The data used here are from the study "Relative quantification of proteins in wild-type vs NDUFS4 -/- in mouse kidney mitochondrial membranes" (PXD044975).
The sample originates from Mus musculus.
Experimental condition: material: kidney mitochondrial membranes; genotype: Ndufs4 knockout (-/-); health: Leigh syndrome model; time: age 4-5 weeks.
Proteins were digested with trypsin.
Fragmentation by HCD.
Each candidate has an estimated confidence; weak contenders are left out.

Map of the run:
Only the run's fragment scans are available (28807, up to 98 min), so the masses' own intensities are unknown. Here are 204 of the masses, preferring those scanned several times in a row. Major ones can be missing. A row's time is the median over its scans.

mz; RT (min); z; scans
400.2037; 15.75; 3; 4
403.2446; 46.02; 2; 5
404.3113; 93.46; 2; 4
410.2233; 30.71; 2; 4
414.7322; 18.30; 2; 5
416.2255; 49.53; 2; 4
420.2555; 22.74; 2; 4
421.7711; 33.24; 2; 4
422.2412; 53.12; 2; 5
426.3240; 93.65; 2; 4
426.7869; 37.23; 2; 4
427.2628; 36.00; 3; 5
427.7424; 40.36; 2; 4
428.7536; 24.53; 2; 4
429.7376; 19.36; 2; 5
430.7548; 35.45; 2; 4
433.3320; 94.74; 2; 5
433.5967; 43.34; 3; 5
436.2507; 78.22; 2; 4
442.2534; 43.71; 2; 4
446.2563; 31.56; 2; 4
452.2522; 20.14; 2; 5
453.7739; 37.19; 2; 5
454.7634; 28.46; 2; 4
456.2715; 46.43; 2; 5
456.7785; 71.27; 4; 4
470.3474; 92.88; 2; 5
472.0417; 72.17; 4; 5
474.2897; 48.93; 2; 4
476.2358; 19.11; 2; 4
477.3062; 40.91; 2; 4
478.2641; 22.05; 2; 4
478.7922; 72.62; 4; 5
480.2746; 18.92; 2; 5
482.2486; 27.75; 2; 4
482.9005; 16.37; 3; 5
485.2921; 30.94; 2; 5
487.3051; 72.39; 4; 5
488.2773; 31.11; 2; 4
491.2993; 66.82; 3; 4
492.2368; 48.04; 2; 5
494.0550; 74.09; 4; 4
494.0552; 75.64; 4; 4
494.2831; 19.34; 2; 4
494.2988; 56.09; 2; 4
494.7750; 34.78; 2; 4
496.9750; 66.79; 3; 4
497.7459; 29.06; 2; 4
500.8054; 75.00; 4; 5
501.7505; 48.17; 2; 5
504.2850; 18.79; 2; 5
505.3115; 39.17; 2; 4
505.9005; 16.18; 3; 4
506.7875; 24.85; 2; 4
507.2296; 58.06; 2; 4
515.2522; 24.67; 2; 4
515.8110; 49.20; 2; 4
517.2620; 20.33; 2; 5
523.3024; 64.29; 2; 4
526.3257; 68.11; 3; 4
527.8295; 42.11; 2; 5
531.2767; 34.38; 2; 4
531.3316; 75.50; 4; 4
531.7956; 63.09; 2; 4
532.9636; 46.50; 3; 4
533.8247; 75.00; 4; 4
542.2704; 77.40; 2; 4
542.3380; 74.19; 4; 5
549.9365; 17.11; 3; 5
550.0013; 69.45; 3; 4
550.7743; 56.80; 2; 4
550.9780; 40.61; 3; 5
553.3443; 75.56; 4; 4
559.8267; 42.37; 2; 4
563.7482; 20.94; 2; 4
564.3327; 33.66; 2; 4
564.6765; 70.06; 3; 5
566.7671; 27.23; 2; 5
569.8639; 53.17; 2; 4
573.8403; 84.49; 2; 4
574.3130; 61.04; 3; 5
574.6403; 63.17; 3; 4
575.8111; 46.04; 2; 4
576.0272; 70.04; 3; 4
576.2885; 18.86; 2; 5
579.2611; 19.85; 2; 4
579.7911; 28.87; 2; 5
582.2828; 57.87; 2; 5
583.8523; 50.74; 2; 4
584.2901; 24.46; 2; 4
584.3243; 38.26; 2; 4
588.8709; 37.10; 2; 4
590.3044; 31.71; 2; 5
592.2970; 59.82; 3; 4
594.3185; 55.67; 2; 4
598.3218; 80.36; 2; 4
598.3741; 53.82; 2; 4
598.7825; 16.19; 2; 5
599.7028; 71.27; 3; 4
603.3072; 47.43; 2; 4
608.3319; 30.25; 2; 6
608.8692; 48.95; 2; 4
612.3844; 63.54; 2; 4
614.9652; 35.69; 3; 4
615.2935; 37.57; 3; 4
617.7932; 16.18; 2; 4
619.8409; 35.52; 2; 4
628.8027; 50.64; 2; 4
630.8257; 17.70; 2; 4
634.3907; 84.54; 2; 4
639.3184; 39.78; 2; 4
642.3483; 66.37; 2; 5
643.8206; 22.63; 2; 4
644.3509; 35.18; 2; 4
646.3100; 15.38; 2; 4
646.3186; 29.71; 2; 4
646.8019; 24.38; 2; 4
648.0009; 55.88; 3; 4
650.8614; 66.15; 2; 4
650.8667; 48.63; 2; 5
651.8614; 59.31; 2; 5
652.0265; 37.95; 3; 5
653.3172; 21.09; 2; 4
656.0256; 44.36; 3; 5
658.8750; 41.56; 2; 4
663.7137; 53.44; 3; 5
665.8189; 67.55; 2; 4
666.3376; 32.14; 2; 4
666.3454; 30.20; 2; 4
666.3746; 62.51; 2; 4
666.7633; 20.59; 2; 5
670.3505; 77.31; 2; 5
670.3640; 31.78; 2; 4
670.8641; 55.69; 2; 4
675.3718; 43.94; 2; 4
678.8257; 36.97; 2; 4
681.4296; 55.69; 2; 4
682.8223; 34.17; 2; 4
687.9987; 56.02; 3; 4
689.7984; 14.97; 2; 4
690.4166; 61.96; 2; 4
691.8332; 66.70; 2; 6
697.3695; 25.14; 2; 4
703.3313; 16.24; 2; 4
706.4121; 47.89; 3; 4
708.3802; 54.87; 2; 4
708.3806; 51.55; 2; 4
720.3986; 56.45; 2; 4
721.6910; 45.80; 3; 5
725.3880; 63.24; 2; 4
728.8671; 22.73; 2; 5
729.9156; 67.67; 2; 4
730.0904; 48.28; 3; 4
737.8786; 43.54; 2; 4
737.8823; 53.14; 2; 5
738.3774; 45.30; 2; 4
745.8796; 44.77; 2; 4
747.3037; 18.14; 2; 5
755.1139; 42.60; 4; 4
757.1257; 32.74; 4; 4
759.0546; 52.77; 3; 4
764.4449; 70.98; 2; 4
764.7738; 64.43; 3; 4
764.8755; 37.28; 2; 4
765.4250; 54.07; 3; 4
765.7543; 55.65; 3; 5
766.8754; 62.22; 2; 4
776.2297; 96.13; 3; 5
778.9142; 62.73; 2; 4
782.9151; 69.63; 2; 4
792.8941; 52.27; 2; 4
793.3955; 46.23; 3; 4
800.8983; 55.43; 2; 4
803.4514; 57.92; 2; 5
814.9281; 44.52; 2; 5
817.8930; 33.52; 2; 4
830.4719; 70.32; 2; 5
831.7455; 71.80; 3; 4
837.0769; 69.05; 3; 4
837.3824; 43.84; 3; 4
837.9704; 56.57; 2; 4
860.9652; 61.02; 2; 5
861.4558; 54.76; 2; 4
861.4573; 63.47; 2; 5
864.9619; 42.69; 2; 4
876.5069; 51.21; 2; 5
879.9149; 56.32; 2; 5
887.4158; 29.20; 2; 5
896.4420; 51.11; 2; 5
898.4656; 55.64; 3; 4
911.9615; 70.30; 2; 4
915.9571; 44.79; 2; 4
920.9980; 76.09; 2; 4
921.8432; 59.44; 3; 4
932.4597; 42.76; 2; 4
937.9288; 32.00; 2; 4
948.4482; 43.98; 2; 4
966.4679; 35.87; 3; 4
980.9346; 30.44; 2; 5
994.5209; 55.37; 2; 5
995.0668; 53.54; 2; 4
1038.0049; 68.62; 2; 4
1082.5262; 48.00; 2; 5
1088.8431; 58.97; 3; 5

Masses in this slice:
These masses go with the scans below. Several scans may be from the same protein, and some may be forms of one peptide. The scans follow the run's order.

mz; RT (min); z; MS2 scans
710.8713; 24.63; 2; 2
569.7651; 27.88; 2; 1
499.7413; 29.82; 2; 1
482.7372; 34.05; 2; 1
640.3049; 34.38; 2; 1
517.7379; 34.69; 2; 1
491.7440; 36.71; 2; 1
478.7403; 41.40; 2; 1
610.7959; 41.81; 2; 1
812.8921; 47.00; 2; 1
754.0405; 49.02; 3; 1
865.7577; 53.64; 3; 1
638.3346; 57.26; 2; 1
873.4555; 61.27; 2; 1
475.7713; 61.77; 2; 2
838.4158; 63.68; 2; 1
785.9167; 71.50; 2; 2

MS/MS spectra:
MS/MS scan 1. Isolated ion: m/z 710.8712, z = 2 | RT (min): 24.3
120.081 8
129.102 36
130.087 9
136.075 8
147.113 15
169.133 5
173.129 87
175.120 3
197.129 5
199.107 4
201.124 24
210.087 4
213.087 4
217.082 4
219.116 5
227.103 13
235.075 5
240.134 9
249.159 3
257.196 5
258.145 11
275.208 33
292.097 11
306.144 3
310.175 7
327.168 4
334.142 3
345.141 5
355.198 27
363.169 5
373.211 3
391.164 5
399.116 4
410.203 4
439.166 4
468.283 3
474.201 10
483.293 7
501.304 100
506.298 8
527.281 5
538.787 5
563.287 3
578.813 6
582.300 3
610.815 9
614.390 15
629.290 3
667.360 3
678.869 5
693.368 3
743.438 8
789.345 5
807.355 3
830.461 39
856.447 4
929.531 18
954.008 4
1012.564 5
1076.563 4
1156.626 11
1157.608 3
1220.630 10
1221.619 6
Suggested sequence: SLGSM(ox)VSEIPEKK
Match confidence: 0.99
Matched peaks:
m/z 129.102: y1-H2O
m/z 130.087: y1-NH3
m/z 147.113: y1
m/z 173.129: a2
m/z 199.107: int(PE-CO)
m/z 201.124: b2
m/z 217.082: int(SE)
m/z 227.103: int(PE)
m/z 235.075: int(SM(ox))
m/z 240.134: b3-H2O
m/z 257.196: y2-H2O
m/z 258.145: b3
m/z 275.208: y2
m/z 292.097: int(GSM(ox))
m/z 327.168: b4-H2O
m/z 334.142: int(SM(ox)V)
m/z 355.198: int(PEK)
m/z 391.164: int(GSM(ox)V)
m/z 468.283: int(IPEK)
m/z 474.201: b5-H2O
m/z 483.293: y4-H2O
m/z 501.304: y4
m/z 527.281: b6-CH4SO
m/z 538.787: y9^2+
m/z 578.813: y11-CH4SO^2+
m/z 582.300: y10^2+
m/z 610.815: y11^2+
m/z 614.390: y5
m/z 667.360: y12^2+
m/z 678.869: p-CH4SO^2+
m/z 743.438: y6
m/z 789.345: b8-H2O
m/z 807.355: b8
m/z 830.461: y7
m/z 856.447: b9-CH4SO
m/z 929.531: y8
m/z 1012.564: y9-CH4SO
m/z 1076.563: y9
m/z 1156.626: y11-CH4SO
m/z 1220.630: y11

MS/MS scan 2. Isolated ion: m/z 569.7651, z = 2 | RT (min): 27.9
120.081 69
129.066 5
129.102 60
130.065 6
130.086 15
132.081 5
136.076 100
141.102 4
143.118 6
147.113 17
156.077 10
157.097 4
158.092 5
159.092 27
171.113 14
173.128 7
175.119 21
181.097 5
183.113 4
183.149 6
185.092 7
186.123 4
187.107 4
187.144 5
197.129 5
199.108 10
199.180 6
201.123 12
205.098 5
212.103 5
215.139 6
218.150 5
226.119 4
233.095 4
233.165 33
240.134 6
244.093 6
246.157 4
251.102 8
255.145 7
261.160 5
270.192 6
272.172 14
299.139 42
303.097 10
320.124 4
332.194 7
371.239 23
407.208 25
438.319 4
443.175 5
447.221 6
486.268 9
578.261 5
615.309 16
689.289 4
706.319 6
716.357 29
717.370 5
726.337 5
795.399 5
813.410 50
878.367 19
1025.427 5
Suggested sequence: LFGDQMDNAK
Match confidence: 0.99
Matched peaks:
m/z 120.081: immonium F
m/z 129.102: y1-H2O
m/z 130.086: y1-NH3
m/z 147.113: y1
m/z 201.123: y2-NH3
m/z 218.150: y2
m/z 233.165: a2
m/z 261.160: b2
m/z 320.124: int(FGD)
m/z 332.194: y3
m/z 447.221: y4
m/z 578.261: y5
m/z 689.289: y6-NH3
m/z 706.319: y6
m/z 878.367: y8
m/z 1025.427: y9

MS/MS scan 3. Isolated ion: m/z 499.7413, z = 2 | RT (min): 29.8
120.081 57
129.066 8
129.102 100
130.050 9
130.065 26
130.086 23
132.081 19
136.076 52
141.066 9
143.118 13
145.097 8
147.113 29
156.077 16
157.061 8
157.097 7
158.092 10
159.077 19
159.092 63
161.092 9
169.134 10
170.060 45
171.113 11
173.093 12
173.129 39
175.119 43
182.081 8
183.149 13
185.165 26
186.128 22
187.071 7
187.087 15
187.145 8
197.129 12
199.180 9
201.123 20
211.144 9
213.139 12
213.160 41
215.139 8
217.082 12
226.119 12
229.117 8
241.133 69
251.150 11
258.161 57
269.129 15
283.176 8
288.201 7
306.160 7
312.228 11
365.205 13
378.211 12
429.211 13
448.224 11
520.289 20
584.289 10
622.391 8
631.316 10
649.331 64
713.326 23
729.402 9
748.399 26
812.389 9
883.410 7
Suggested sequence: WVEYVM(ox)R
Match confidence: 0.85
Other contenders: another sequence or form (0.15)
Matched peaks:
m/z 136.076: immonium Y
m/z 158.092: y1-NH3
m/z 159.092: immonium W
m/z 175.119: y1
m/z 258.161: a2
m/z 520.289: y4-CH4SO
m/z 584.289: y4
m/z 649.331: y5-CH4SO
m/z 713.326: y5
m/z 748.399: y6-CH4SO
m/z 812.389: y6

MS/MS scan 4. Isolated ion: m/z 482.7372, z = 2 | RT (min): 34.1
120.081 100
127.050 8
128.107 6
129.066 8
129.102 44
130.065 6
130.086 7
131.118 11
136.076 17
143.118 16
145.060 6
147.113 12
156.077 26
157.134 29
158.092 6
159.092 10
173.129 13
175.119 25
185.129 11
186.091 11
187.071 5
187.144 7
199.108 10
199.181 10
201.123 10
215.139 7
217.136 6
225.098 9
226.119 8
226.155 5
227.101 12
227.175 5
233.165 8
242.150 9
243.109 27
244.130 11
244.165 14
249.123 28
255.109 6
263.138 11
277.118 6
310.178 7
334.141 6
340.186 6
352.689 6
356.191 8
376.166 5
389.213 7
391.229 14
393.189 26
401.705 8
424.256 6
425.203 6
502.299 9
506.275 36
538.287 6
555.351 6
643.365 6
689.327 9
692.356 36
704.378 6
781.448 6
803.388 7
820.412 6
Suggested sequence: GSQWLSMR
Match confidence: 0.99
Matched peaks:
m/z 127.050: b2-H2O
m/z 145.060: b2
m/z 158.092: y1-NH3
m/z 159.092: immonium W
m/z 175.119: y1
m/z 255.109: b3-H2O
m/z 376.166: y3-NH3
m/z 393.189: y3
m/z 401.705: y6-H2O^2+
m/z 506.275: y4
m/z 692.356: y5
m/z 803.388: y6-NH3
m/z 820.412: y6

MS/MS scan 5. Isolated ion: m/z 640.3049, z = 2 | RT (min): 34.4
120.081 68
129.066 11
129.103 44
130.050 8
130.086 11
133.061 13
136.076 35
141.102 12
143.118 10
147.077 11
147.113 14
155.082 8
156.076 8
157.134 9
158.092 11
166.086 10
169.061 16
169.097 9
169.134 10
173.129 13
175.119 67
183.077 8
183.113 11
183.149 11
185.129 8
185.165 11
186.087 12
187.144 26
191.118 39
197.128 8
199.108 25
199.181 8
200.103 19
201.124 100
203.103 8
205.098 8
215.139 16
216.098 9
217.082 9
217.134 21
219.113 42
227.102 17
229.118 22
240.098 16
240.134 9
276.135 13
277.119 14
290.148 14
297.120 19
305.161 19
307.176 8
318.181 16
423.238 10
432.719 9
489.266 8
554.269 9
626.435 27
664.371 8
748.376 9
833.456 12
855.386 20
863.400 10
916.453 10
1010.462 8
Suggested sequence: TAPFDSRFPNQ
Match confidence: 0.70
Other contenders: another sequence or form (0.30)
Matched peaks:
m/z 120.081: immonium F
m/z 129.066: y1-H2O
m/z 130.050: y1-NH3
m/z 147.077: y1
m/z 155.082: b2-H2O
m/z 554.269: y9^2+
m/z 748.376: y6
m/z 863.400: y7
m/z 1010.462: y8

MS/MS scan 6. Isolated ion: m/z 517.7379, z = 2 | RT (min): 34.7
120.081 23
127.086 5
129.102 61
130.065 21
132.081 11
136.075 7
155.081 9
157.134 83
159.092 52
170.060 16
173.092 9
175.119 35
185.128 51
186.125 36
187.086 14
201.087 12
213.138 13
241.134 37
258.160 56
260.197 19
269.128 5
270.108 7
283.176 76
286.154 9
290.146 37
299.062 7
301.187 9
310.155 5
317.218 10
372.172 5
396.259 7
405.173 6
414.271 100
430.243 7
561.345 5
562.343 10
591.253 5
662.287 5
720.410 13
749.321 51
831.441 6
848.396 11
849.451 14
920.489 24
Suggested sequence: WVSAWDDR
Match confidence: 0.99
Matched peaks:
m/z 159.092: immonium W
m/z 175.119: y1
m/z 258.160: a2
m/z 286.154: b2
m/z 290.146: y2
m/z 405.173: y3
m/z 591.253: y4
m/z 662.287: y5
m/z 749.321: y6
m/z 848.396: y7

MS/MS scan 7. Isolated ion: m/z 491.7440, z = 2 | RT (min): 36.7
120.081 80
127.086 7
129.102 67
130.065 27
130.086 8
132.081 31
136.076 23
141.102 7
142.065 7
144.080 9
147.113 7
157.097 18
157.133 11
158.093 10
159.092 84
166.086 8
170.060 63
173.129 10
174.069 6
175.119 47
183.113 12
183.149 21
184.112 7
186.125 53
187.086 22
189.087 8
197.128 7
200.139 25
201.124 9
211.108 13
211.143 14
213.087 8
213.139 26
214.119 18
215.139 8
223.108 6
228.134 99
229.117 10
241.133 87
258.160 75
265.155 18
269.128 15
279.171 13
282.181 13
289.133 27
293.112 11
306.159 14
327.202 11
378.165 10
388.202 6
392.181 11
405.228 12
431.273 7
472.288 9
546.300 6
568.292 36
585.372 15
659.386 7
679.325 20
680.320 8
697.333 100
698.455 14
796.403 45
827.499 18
Relative to scan 3, this peptide measures about 15.99 Da lighter. Shared peaks include that scan's y1. Moved by the same mass: that scan's y4 to 568.292, y5 to 697.333, y6 to 796.403.
Suggested sequence: WVEYVMR
Match confidence: 0.99
Matched peaks:
m/z 136.076: immonium Y
m/z 158.093: y1-NH3
m/z 159.092: immonium W
m/z 175.119: y1
m/z 258.160: a2
m/z 289.133: y2-NH3
m/z 306.159: y2
m/z 388.202: y3-NH3
m/z 392.181: int(VEY)
m/z 405.228: y3
m/z 568.292: y4
m/z 679.325: y5-H2O
m/z 697.333: y5
m/z 796.403: y6

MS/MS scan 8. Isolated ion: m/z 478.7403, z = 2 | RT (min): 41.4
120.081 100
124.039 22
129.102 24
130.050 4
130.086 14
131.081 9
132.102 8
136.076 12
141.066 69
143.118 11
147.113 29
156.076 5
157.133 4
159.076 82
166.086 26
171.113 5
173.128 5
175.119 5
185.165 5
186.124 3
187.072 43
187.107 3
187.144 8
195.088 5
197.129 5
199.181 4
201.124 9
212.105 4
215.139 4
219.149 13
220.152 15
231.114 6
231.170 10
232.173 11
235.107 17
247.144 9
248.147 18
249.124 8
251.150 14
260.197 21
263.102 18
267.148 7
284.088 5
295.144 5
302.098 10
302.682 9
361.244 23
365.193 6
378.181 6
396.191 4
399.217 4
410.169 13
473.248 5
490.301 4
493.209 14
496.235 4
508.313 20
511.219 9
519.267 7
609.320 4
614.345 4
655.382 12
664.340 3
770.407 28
Suggested sequence: GEDFFTLK
Match confidence: 0.99
Matched peaks:
m/z 120.081: immonium F
m/z 129.102: y1-H2O
m/z 130.086: y1-NH3
m/z 147.113: y1
m/z 159.076: a2
m/z 187.072: b2
m/z 187.144: int(TL-CO)
m/z 197.129: int(TL-H2O)
m/z 215.139: int(TL)
m/z 231.114: int(FT-H2O)
m/z 235.107: int(DF-CO)
m/z 249.124: int(FT)
m/z 260.197: y2
m/z 263.102: int(DF)
m/z 267.148: int(FF-CO)
m/z 284.088: b3-H2O
m/z 295.144: int(FF)
m/z 302.098: b3
m/z 361.244: y3
m/z 378.181: int(FFT-H2O)
m/z 396.191: int(FFT)
m/z 410.169: int(DFF)
m/z 490.301: y4-H2O
m/z 508.313: y4
m/z 511.219: int(DFFT)
m/z 655.382: y5
m/z 770.407: y6

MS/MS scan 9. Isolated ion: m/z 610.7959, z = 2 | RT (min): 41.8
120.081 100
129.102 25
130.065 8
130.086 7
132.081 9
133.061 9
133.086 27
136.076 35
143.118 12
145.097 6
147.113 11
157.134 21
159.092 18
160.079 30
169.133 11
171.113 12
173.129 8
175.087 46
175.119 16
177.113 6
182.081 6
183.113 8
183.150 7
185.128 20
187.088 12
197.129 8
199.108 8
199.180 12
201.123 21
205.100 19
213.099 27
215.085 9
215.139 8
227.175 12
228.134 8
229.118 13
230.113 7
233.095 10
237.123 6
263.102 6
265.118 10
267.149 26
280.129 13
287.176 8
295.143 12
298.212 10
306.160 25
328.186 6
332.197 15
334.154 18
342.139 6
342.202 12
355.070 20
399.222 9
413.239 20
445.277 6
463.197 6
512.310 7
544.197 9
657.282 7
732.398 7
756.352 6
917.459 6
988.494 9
Suggested sequence: MTADDLENALK
Match confidence: 0.80
Other contenders: another sequence or form (0.20)
Matched peaks:
m/z 129.102: y1-H2O
m/z 130.086: y1-NH3
m/z 147.113: y1
m/z 205.100: a2
m/z 215.085: b2-H2O
m/z 233.095: b2
m/z 445.277: y4
m/z 917.459: y8
m/z 988.494: y9

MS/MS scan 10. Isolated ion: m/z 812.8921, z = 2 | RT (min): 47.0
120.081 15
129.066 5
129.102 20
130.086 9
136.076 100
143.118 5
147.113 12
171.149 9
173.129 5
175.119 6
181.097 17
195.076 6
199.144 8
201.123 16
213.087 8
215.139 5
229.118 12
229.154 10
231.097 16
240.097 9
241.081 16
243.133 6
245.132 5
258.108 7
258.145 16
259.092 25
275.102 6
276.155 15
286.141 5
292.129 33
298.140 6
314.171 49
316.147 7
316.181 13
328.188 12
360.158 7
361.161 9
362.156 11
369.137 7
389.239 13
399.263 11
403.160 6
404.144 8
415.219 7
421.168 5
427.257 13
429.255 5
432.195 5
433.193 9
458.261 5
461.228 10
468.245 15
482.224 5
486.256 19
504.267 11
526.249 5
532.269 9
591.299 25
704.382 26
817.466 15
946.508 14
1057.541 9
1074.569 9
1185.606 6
Suggested sequence: EEYQQEILSDIEK isolated at M+1
Match confidence: 0.99
Matched peaks:
m/z 129.102: y1-H2O
m/z 130.086: y1-NH3
m/z 136.076: immonium Y
m/z 147.113: y1
m/z 173.129: int(LS-CO)
m/z 201.123: int(LS)
m/z 215.139: int(EI-CO)
m/z 229.118: int(DI)
m/z 231.097: a2
m/z 240.097: int(QE-H2O)
m/z 241.081: b2-H2O
m/z 243.133: int(EI)
m/z 258.108: int(QE)
m/z 258.145: y2-H2O
m/z 259.092: b2
m/z 276.155: y2
m/z 292.129: int(YQ)
m/z 389.239: y3
m/z 403.160: int(EYQ-H2O)
m/z 404.144: b3-H2O
m/z 421.168: int(EYQ)
m/z 486.256: y4-H2O
m/z 504.267: y4
m/z 591.299: y5
m/z 704.382: y6
m/z 817.466: y7
m/z 946.508: y8
m/z 1057.541: y9-NH3
m/z 1074.569: y9
m/z 1185.606: y10-NH3

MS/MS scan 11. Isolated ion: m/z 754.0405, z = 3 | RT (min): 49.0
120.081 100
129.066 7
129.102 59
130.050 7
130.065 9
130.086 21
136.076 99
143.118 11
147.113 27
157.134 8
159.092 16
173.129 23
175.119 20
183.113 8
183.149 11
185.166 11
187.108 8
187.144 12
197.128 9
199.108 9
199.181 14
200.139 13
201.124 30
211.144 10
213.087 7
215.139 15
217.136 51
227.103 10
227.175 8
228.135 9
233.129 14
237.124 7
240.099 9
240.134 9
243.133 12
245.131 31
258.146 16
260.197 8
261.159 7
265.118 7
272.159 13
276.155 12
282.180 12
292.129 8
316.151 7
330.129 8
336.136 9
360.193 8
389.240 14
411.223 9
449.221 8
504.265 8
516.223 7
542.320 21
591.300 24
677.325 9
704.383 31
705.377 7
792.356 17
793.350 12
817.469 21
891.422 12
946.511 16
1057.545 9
Suggested sequence: FPYTKEEYQQEILSDIEK
Match confidence: 0.99
Matched peaks:
m/z 120.081: immonium F
m/z 129.102: y1-H2O
m/z 130.086: y1-NH3
m/z 136.076: immonium Y
m/z 147.113: y1
m/z 173.129: int(LS-CO)
m/z 183.113: int(LS-H2O)
m/z 199.181: int(IL-CO)
m/z 201.124: int(LS)
m/z 215.139: int(EI-CO)
m/z 217.136: a2
m/z 227.175: int(IL)
m/z 237.124: int(YT-CO)
m/z 243.133: int(EI)
m/z 245.131: b2
m/z 258.146: y2-H2O
m/z 265.118: int(YT)
m/z 276.155: y2
m/z 292.129: int(YQ)
m/z 316.151: int(LSD)
m/z 389.240: y3
m/z 504.265: y4
m/z 591.300: y5
m/z 704.383: y6
m/z 817.469: y7
m/z 946.511: y8
m/z 1057.545: y9-NH3

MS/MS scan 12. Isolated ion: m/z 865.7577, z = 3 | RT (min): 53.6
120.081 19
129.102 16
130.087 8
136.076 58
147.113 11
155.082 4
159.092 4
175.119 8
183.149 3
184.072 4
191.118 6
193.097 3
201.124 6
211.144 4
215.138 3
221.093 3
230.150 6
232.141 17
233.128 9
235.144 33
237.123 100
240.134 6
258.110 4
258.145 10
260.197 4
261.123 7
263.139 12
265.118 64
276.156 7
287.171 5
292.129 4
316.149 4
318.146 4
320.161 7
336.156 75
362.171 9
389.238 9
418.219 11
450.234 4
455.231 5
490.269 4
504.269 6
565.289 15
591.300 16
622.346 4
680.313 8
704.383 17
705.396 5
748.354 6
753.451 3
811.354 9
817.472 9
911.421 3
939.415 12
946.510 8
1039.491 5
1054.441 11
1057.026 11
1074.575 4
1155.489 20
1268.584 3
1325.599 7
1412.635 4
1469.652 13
Compared with scan 11, this peptide measures about 335.15 Da heavier. The peaks in common include that scan's y1, y2, y3, y4, y5, y6, y7 and y8.
Suggested sequence: TYAFPYTKEEYQQEILSDIEK
Match confidence: 0.99
Matched peaks:
m/z 120.081: immonium F
m/z 129.102: y1-H2O
m/z 130.087: y1-NH3
m/z 136.076: immonium Y
m/z 147.113: y1
m/z 201.124: int(LS)
m/z 230.150: int(TK)
m/z 233.128: int(PY-CO)
m/z 237.123: a2
m/z 258.110: int(QE)
m/z 258.145: y2-H2O
m/z 261.123: int(PY)
m/z 265.118: b2
m/z 276.156: y2
m/z 292.129: int(YQ)
m/z 316.149: int(LSD)
m/z 318.146: b3-H2O
m/z 336.156: b3
m/z 362.171: int(PYT)
m/z 389.238: y3
m/z 490.269: int(PYTK)
m/z 504.269: y4
m/z 591.300: y5
m/z 704.383: y6
m/z 748.354: int(PYTKEE)
m/z 817.472: y7
m/z 946.510: y8
m/z 1057.026: y17^2+
m/z 1074.575: y9

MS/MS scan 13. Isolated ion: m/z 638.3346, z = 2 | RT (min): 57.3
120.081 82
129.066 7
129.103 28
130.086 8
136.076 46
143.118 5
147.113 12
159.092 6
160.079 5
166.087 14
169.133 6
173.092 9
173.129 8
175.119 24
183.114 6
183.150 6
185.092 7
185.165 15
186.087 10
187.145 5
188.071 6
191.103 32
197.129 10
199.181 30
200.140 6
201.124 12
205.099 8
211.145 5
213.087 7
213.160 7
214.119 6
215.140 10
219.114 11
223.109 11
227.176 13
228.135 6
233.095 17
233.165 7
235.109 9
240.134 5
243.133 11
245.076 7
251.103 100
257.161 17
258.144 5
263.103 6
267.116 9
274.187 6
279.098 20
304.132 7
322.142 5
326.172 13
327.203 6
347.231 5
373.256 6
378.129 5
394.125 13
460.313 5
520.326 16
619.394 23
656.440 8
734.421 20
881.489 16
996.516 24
Suggested sequence: GAGVTLNVLEMTA
Match confidence: 0.40
Other contenders: another sequence or form (0.60)
Matched peaks:
m/z 129.066: b2
m/z 173.092: y2-H2O
m/z 186.087: b3
m/z 191.103: y2
m/z 304.132: y3-H2O
m/z 322.142: y3

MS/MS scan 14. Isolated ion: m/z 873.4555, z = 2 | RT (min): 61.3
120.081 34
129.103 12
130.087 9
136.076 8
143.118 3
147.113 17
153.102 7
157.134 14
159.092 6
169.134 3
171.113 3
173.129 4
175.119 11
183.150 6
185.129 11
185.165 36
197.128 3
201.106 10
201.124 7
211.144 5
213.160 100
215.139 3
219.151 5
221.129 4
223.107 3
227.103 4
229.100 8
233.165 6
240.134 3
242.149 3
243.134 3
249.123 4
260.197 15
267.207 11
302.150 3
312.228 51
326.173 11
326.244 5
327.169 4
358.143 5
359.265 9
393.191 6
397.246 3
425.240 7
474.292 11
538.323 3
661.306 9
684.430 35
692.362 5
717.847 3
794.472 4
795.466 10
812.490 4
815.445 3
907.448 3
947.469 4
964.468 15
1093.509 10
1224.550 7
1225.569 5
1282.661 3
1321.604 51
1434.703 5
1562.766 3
Relative to scan 4, this peptide measures about 781.44 Da heavier. Shared peaks include that scan's y1, y3 and y5.
Suggested sequence: VLVLPMEGSQWLSMR
Match confidence: 0.99
Matched peaks:
m/z 159.092: immonium W
m/z 173.129: int(LS-CO)
m/z 175.119: y1
m/z 183.150: int(LP-CO)
m/z 185.165: a2
m/z 201.106: int(PM-CO)
m/z 201.124: int(LS)
m/z 211.144: int(LP)
m/z 213.160: b2
m/z 229.100: int(PM)
m/z 312.228: b3
m/z 326.244: int(LVL)
m/z 358.143: int(PME)
m/z 393.191: y3
m/z 661.306: y11^2+
m/z 692.362: y5
m/z 717.847: y12^2+
m/z 907.448: y7
m/z 964.468: y8
m/z 1093.509: y9
m/z 1224.550: y10
m/z 1321.604: y11

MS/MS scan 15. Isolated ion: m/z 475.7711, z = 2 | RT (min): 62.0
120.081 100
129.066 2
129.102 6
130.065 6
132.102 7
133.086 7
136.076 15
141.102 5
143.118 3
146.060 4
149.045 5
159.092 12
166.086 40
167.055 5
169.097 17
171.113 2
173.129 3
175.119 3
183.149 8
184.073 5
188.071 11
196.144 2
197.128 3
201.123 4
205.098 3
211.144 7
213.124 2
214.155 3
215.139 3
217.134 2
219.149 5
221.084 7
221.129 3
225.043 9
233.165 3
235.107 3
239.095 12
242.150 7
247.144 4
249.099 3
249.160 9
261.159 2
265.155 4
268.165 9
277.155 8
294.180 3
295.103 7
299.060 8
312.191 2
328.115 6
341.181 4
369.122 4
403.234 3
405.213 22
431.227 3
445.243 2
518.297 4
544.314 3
Suggested sequence: YLQIPAVF
Match confidence: 0.95
Matched peaks:
m/z 120.081: immonium F
m/z 136.076: immonium Y
m/z 141.102: int(PA-CO)
m/z 143.118: int(AV-CO)
m/z 166.086: y1
m/z 169.097: int(PA)
m/z 171.113: int(AV)
m/z 183.149: int(IP-CO)
m/z 211.144: int(IP)
m/z 214.155: int(LQ-CO)
m/z 242.150: int(LQ)
m/z 247.144: y2-H2O
m/z 249.160: a2
m/z 265.155: y2
m/z 268.165: int(PAV)
m/z 277.155: b2
m/z 405.213: b3
m/z 518.297: b4

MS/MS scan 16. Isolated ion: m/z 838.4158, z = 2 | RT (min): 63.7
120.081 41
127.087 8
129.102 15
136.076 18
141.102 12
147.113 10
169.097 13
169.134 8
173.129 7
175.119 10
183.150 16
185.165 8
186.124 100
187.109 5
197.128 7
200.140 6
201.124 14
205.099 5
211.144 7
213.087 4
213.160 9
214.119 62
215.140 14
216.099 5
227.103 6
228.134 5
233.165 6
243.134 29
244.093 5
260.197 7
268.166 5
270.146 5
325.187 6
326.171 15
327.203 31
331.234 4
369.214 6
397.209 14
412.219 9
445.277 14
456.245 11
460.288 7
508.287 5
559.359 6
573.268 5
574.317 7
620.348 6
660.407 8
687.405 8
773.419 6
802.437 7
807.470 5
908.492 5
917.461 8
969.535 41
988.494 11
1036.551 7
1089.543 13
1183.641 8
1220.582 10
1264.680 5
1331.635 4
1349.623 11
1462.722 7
Suggested sequence: NVLEMTADDLENALK
Match confidence: 0.99
Matched peaks:
m/z 129.102: y1-H2O
m/z 147.113: y1
m/z 185.165: int(VL-CO)
m/z 186.124: a2
m/z 213.160: int(VL)
m/z 214.119: b2
m/z 215.140: int(LE-CO)
m/z 216.099: int(EN-CO)
m/z 243.134: int(LE)
m/z 244.093: int(EN)
m/z 260.197: y2
m/z 327.203: b3
m/z 331.234: y3
m/z 445.277: y4
m/z 456.245: b4
m/z 574.317: y5
m/z 687.405: y6
m/z 802.437: y7
m/z 917.461: y8
m/z 988.494: y9
m/z 1089.543: y10
m/z 1220.582: y11
m/z 1349.623: y12
m/z 1462.722: y13

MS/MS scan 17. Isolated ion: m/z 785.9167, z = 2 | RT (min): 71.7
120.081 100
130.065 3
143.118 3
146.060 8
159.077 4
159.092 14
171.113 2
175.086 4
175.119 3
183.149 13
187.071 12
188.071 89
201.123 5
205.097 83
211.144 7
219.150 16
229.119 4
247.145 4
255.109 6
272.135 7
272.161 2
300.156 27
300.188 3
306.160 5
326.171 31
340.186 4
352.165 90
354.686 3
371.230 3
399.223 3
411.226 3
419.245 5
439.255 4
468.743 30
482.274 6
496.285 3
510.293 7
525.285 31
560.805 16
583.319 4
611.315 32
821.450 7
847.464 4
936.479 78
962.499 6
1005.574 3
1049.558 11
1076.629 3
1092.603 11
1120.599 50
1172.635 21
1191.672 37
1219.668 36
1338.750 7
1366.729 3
Suggested sequence: DRPIEPLDLAVFW
Match confidence: 0.99
Matched peaks:
m/z 120.081: immonium F
m/z 143.118: int(AV-CO)
m/z 159.092: immonium W
m/z 171.113: int(AV)
m/z 183.149: int(PI-CO)
m/z 201.123: int(LD-CO)
m/z 205.097: y1
m/z 211.144: int(PI)
m/z 219.150: int(VF-CO)
m/z 229.119: int(LD)
m/z 247.145: int(VF)
m/z 255.109: b2-NH3
m/z 272.135: b2
m/z 300.156: int(DLA)
m/z 326.171: int(PLD)
m/z 340.186: int(PIE)
m/z 352.165: y2
m/z 354.686: b6^2+
m/z 399.223: int(DLAV)
m/z 411.226: b7^2+
m/z 439.255: int(PLDL)
m/z 468.743: b8^2+
m/z 482.274: b4
m/z 496.285: int(RPIE)
m/z 510.293: int(PLDLA)
m/z 525.285: b9^2+
m/z 560.805: b10^2+
m/z 583.319: a5
m/z 611.315: b5
m/z 821.450: b7
m/z 936.479: b8
m/z 1049.558: b9
m/z 1092.603: a10
m/z 1120.599: b10
m/z 1191.672: a11
m/z 1219.668: b11
m/z 1366.729: b12

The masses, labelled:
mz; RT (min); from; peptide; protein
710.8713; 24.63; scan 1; SLGSM(ox)VSEIPEKK; Ugt1a2 (or a close relative)
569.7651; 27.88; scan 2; LFGDQMDNAK; Ugt1a2 (or a close relative)
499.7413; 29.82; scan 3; WVEYVM(ox)R; Ugt1a2 (or a close relative)
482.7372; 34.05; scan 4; GSQWLSMR; Ugt1a2
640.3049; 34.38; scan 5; TAPFDSRFPNQ (uncertain); Cox6b1, if the peptide is right
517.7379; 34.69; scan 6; WVSAWDDR; Cox6b1
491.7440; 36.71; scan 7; WVEYVMR; Ugt1a2 (or a close relative)
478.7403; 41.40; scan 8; GEDFFTLK; Ugt1a2
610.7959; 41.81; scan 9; MTADDLENALK (uncertain); Ugt1a2 (or a close relative), if the peptide is right
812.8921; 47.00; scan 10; EEYQQEILSDIEK isolated at M+1; Ugt1a2
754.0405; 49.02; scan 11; FPYTKEEYQQEILSDIEK; Ugt1a2
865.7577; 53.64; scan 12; TYAFPYTKEEYQQEILSDIEK; Ugt1a2
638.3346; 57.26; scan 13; GAGVTLNVLEMTA (only a guess); Ugt1a2 (or a close relative), if the peptide is right
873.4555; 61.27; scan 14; VLVLPMEGSQWLSMR; Ugt1a2
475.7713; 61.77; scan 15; YLQIPAVF; Ugt1a2
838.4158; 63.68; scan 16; NVLEMTADDLENALK; Ugt1a2 (or a close relative)
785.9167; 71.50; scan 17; DRPIEPLDLAVFW; Ugt1a2 (or a close relative)

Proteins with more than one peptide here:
- Scans 1, 2, 3, 4, 7, 8, 10, 11, 12, 14, 15, 16 and 17: 12 peptides of UDP-glucuronosyltransferase 1-2 (Ugt1a2, P70691). These scans cover residues 30-44, 70-98, 163-170, 306-318, 393-402, 414-428 and 449-467 of its 533 residues. 5 of the peptides could also come from a close relative. Scans 9 and 13 may belong here too.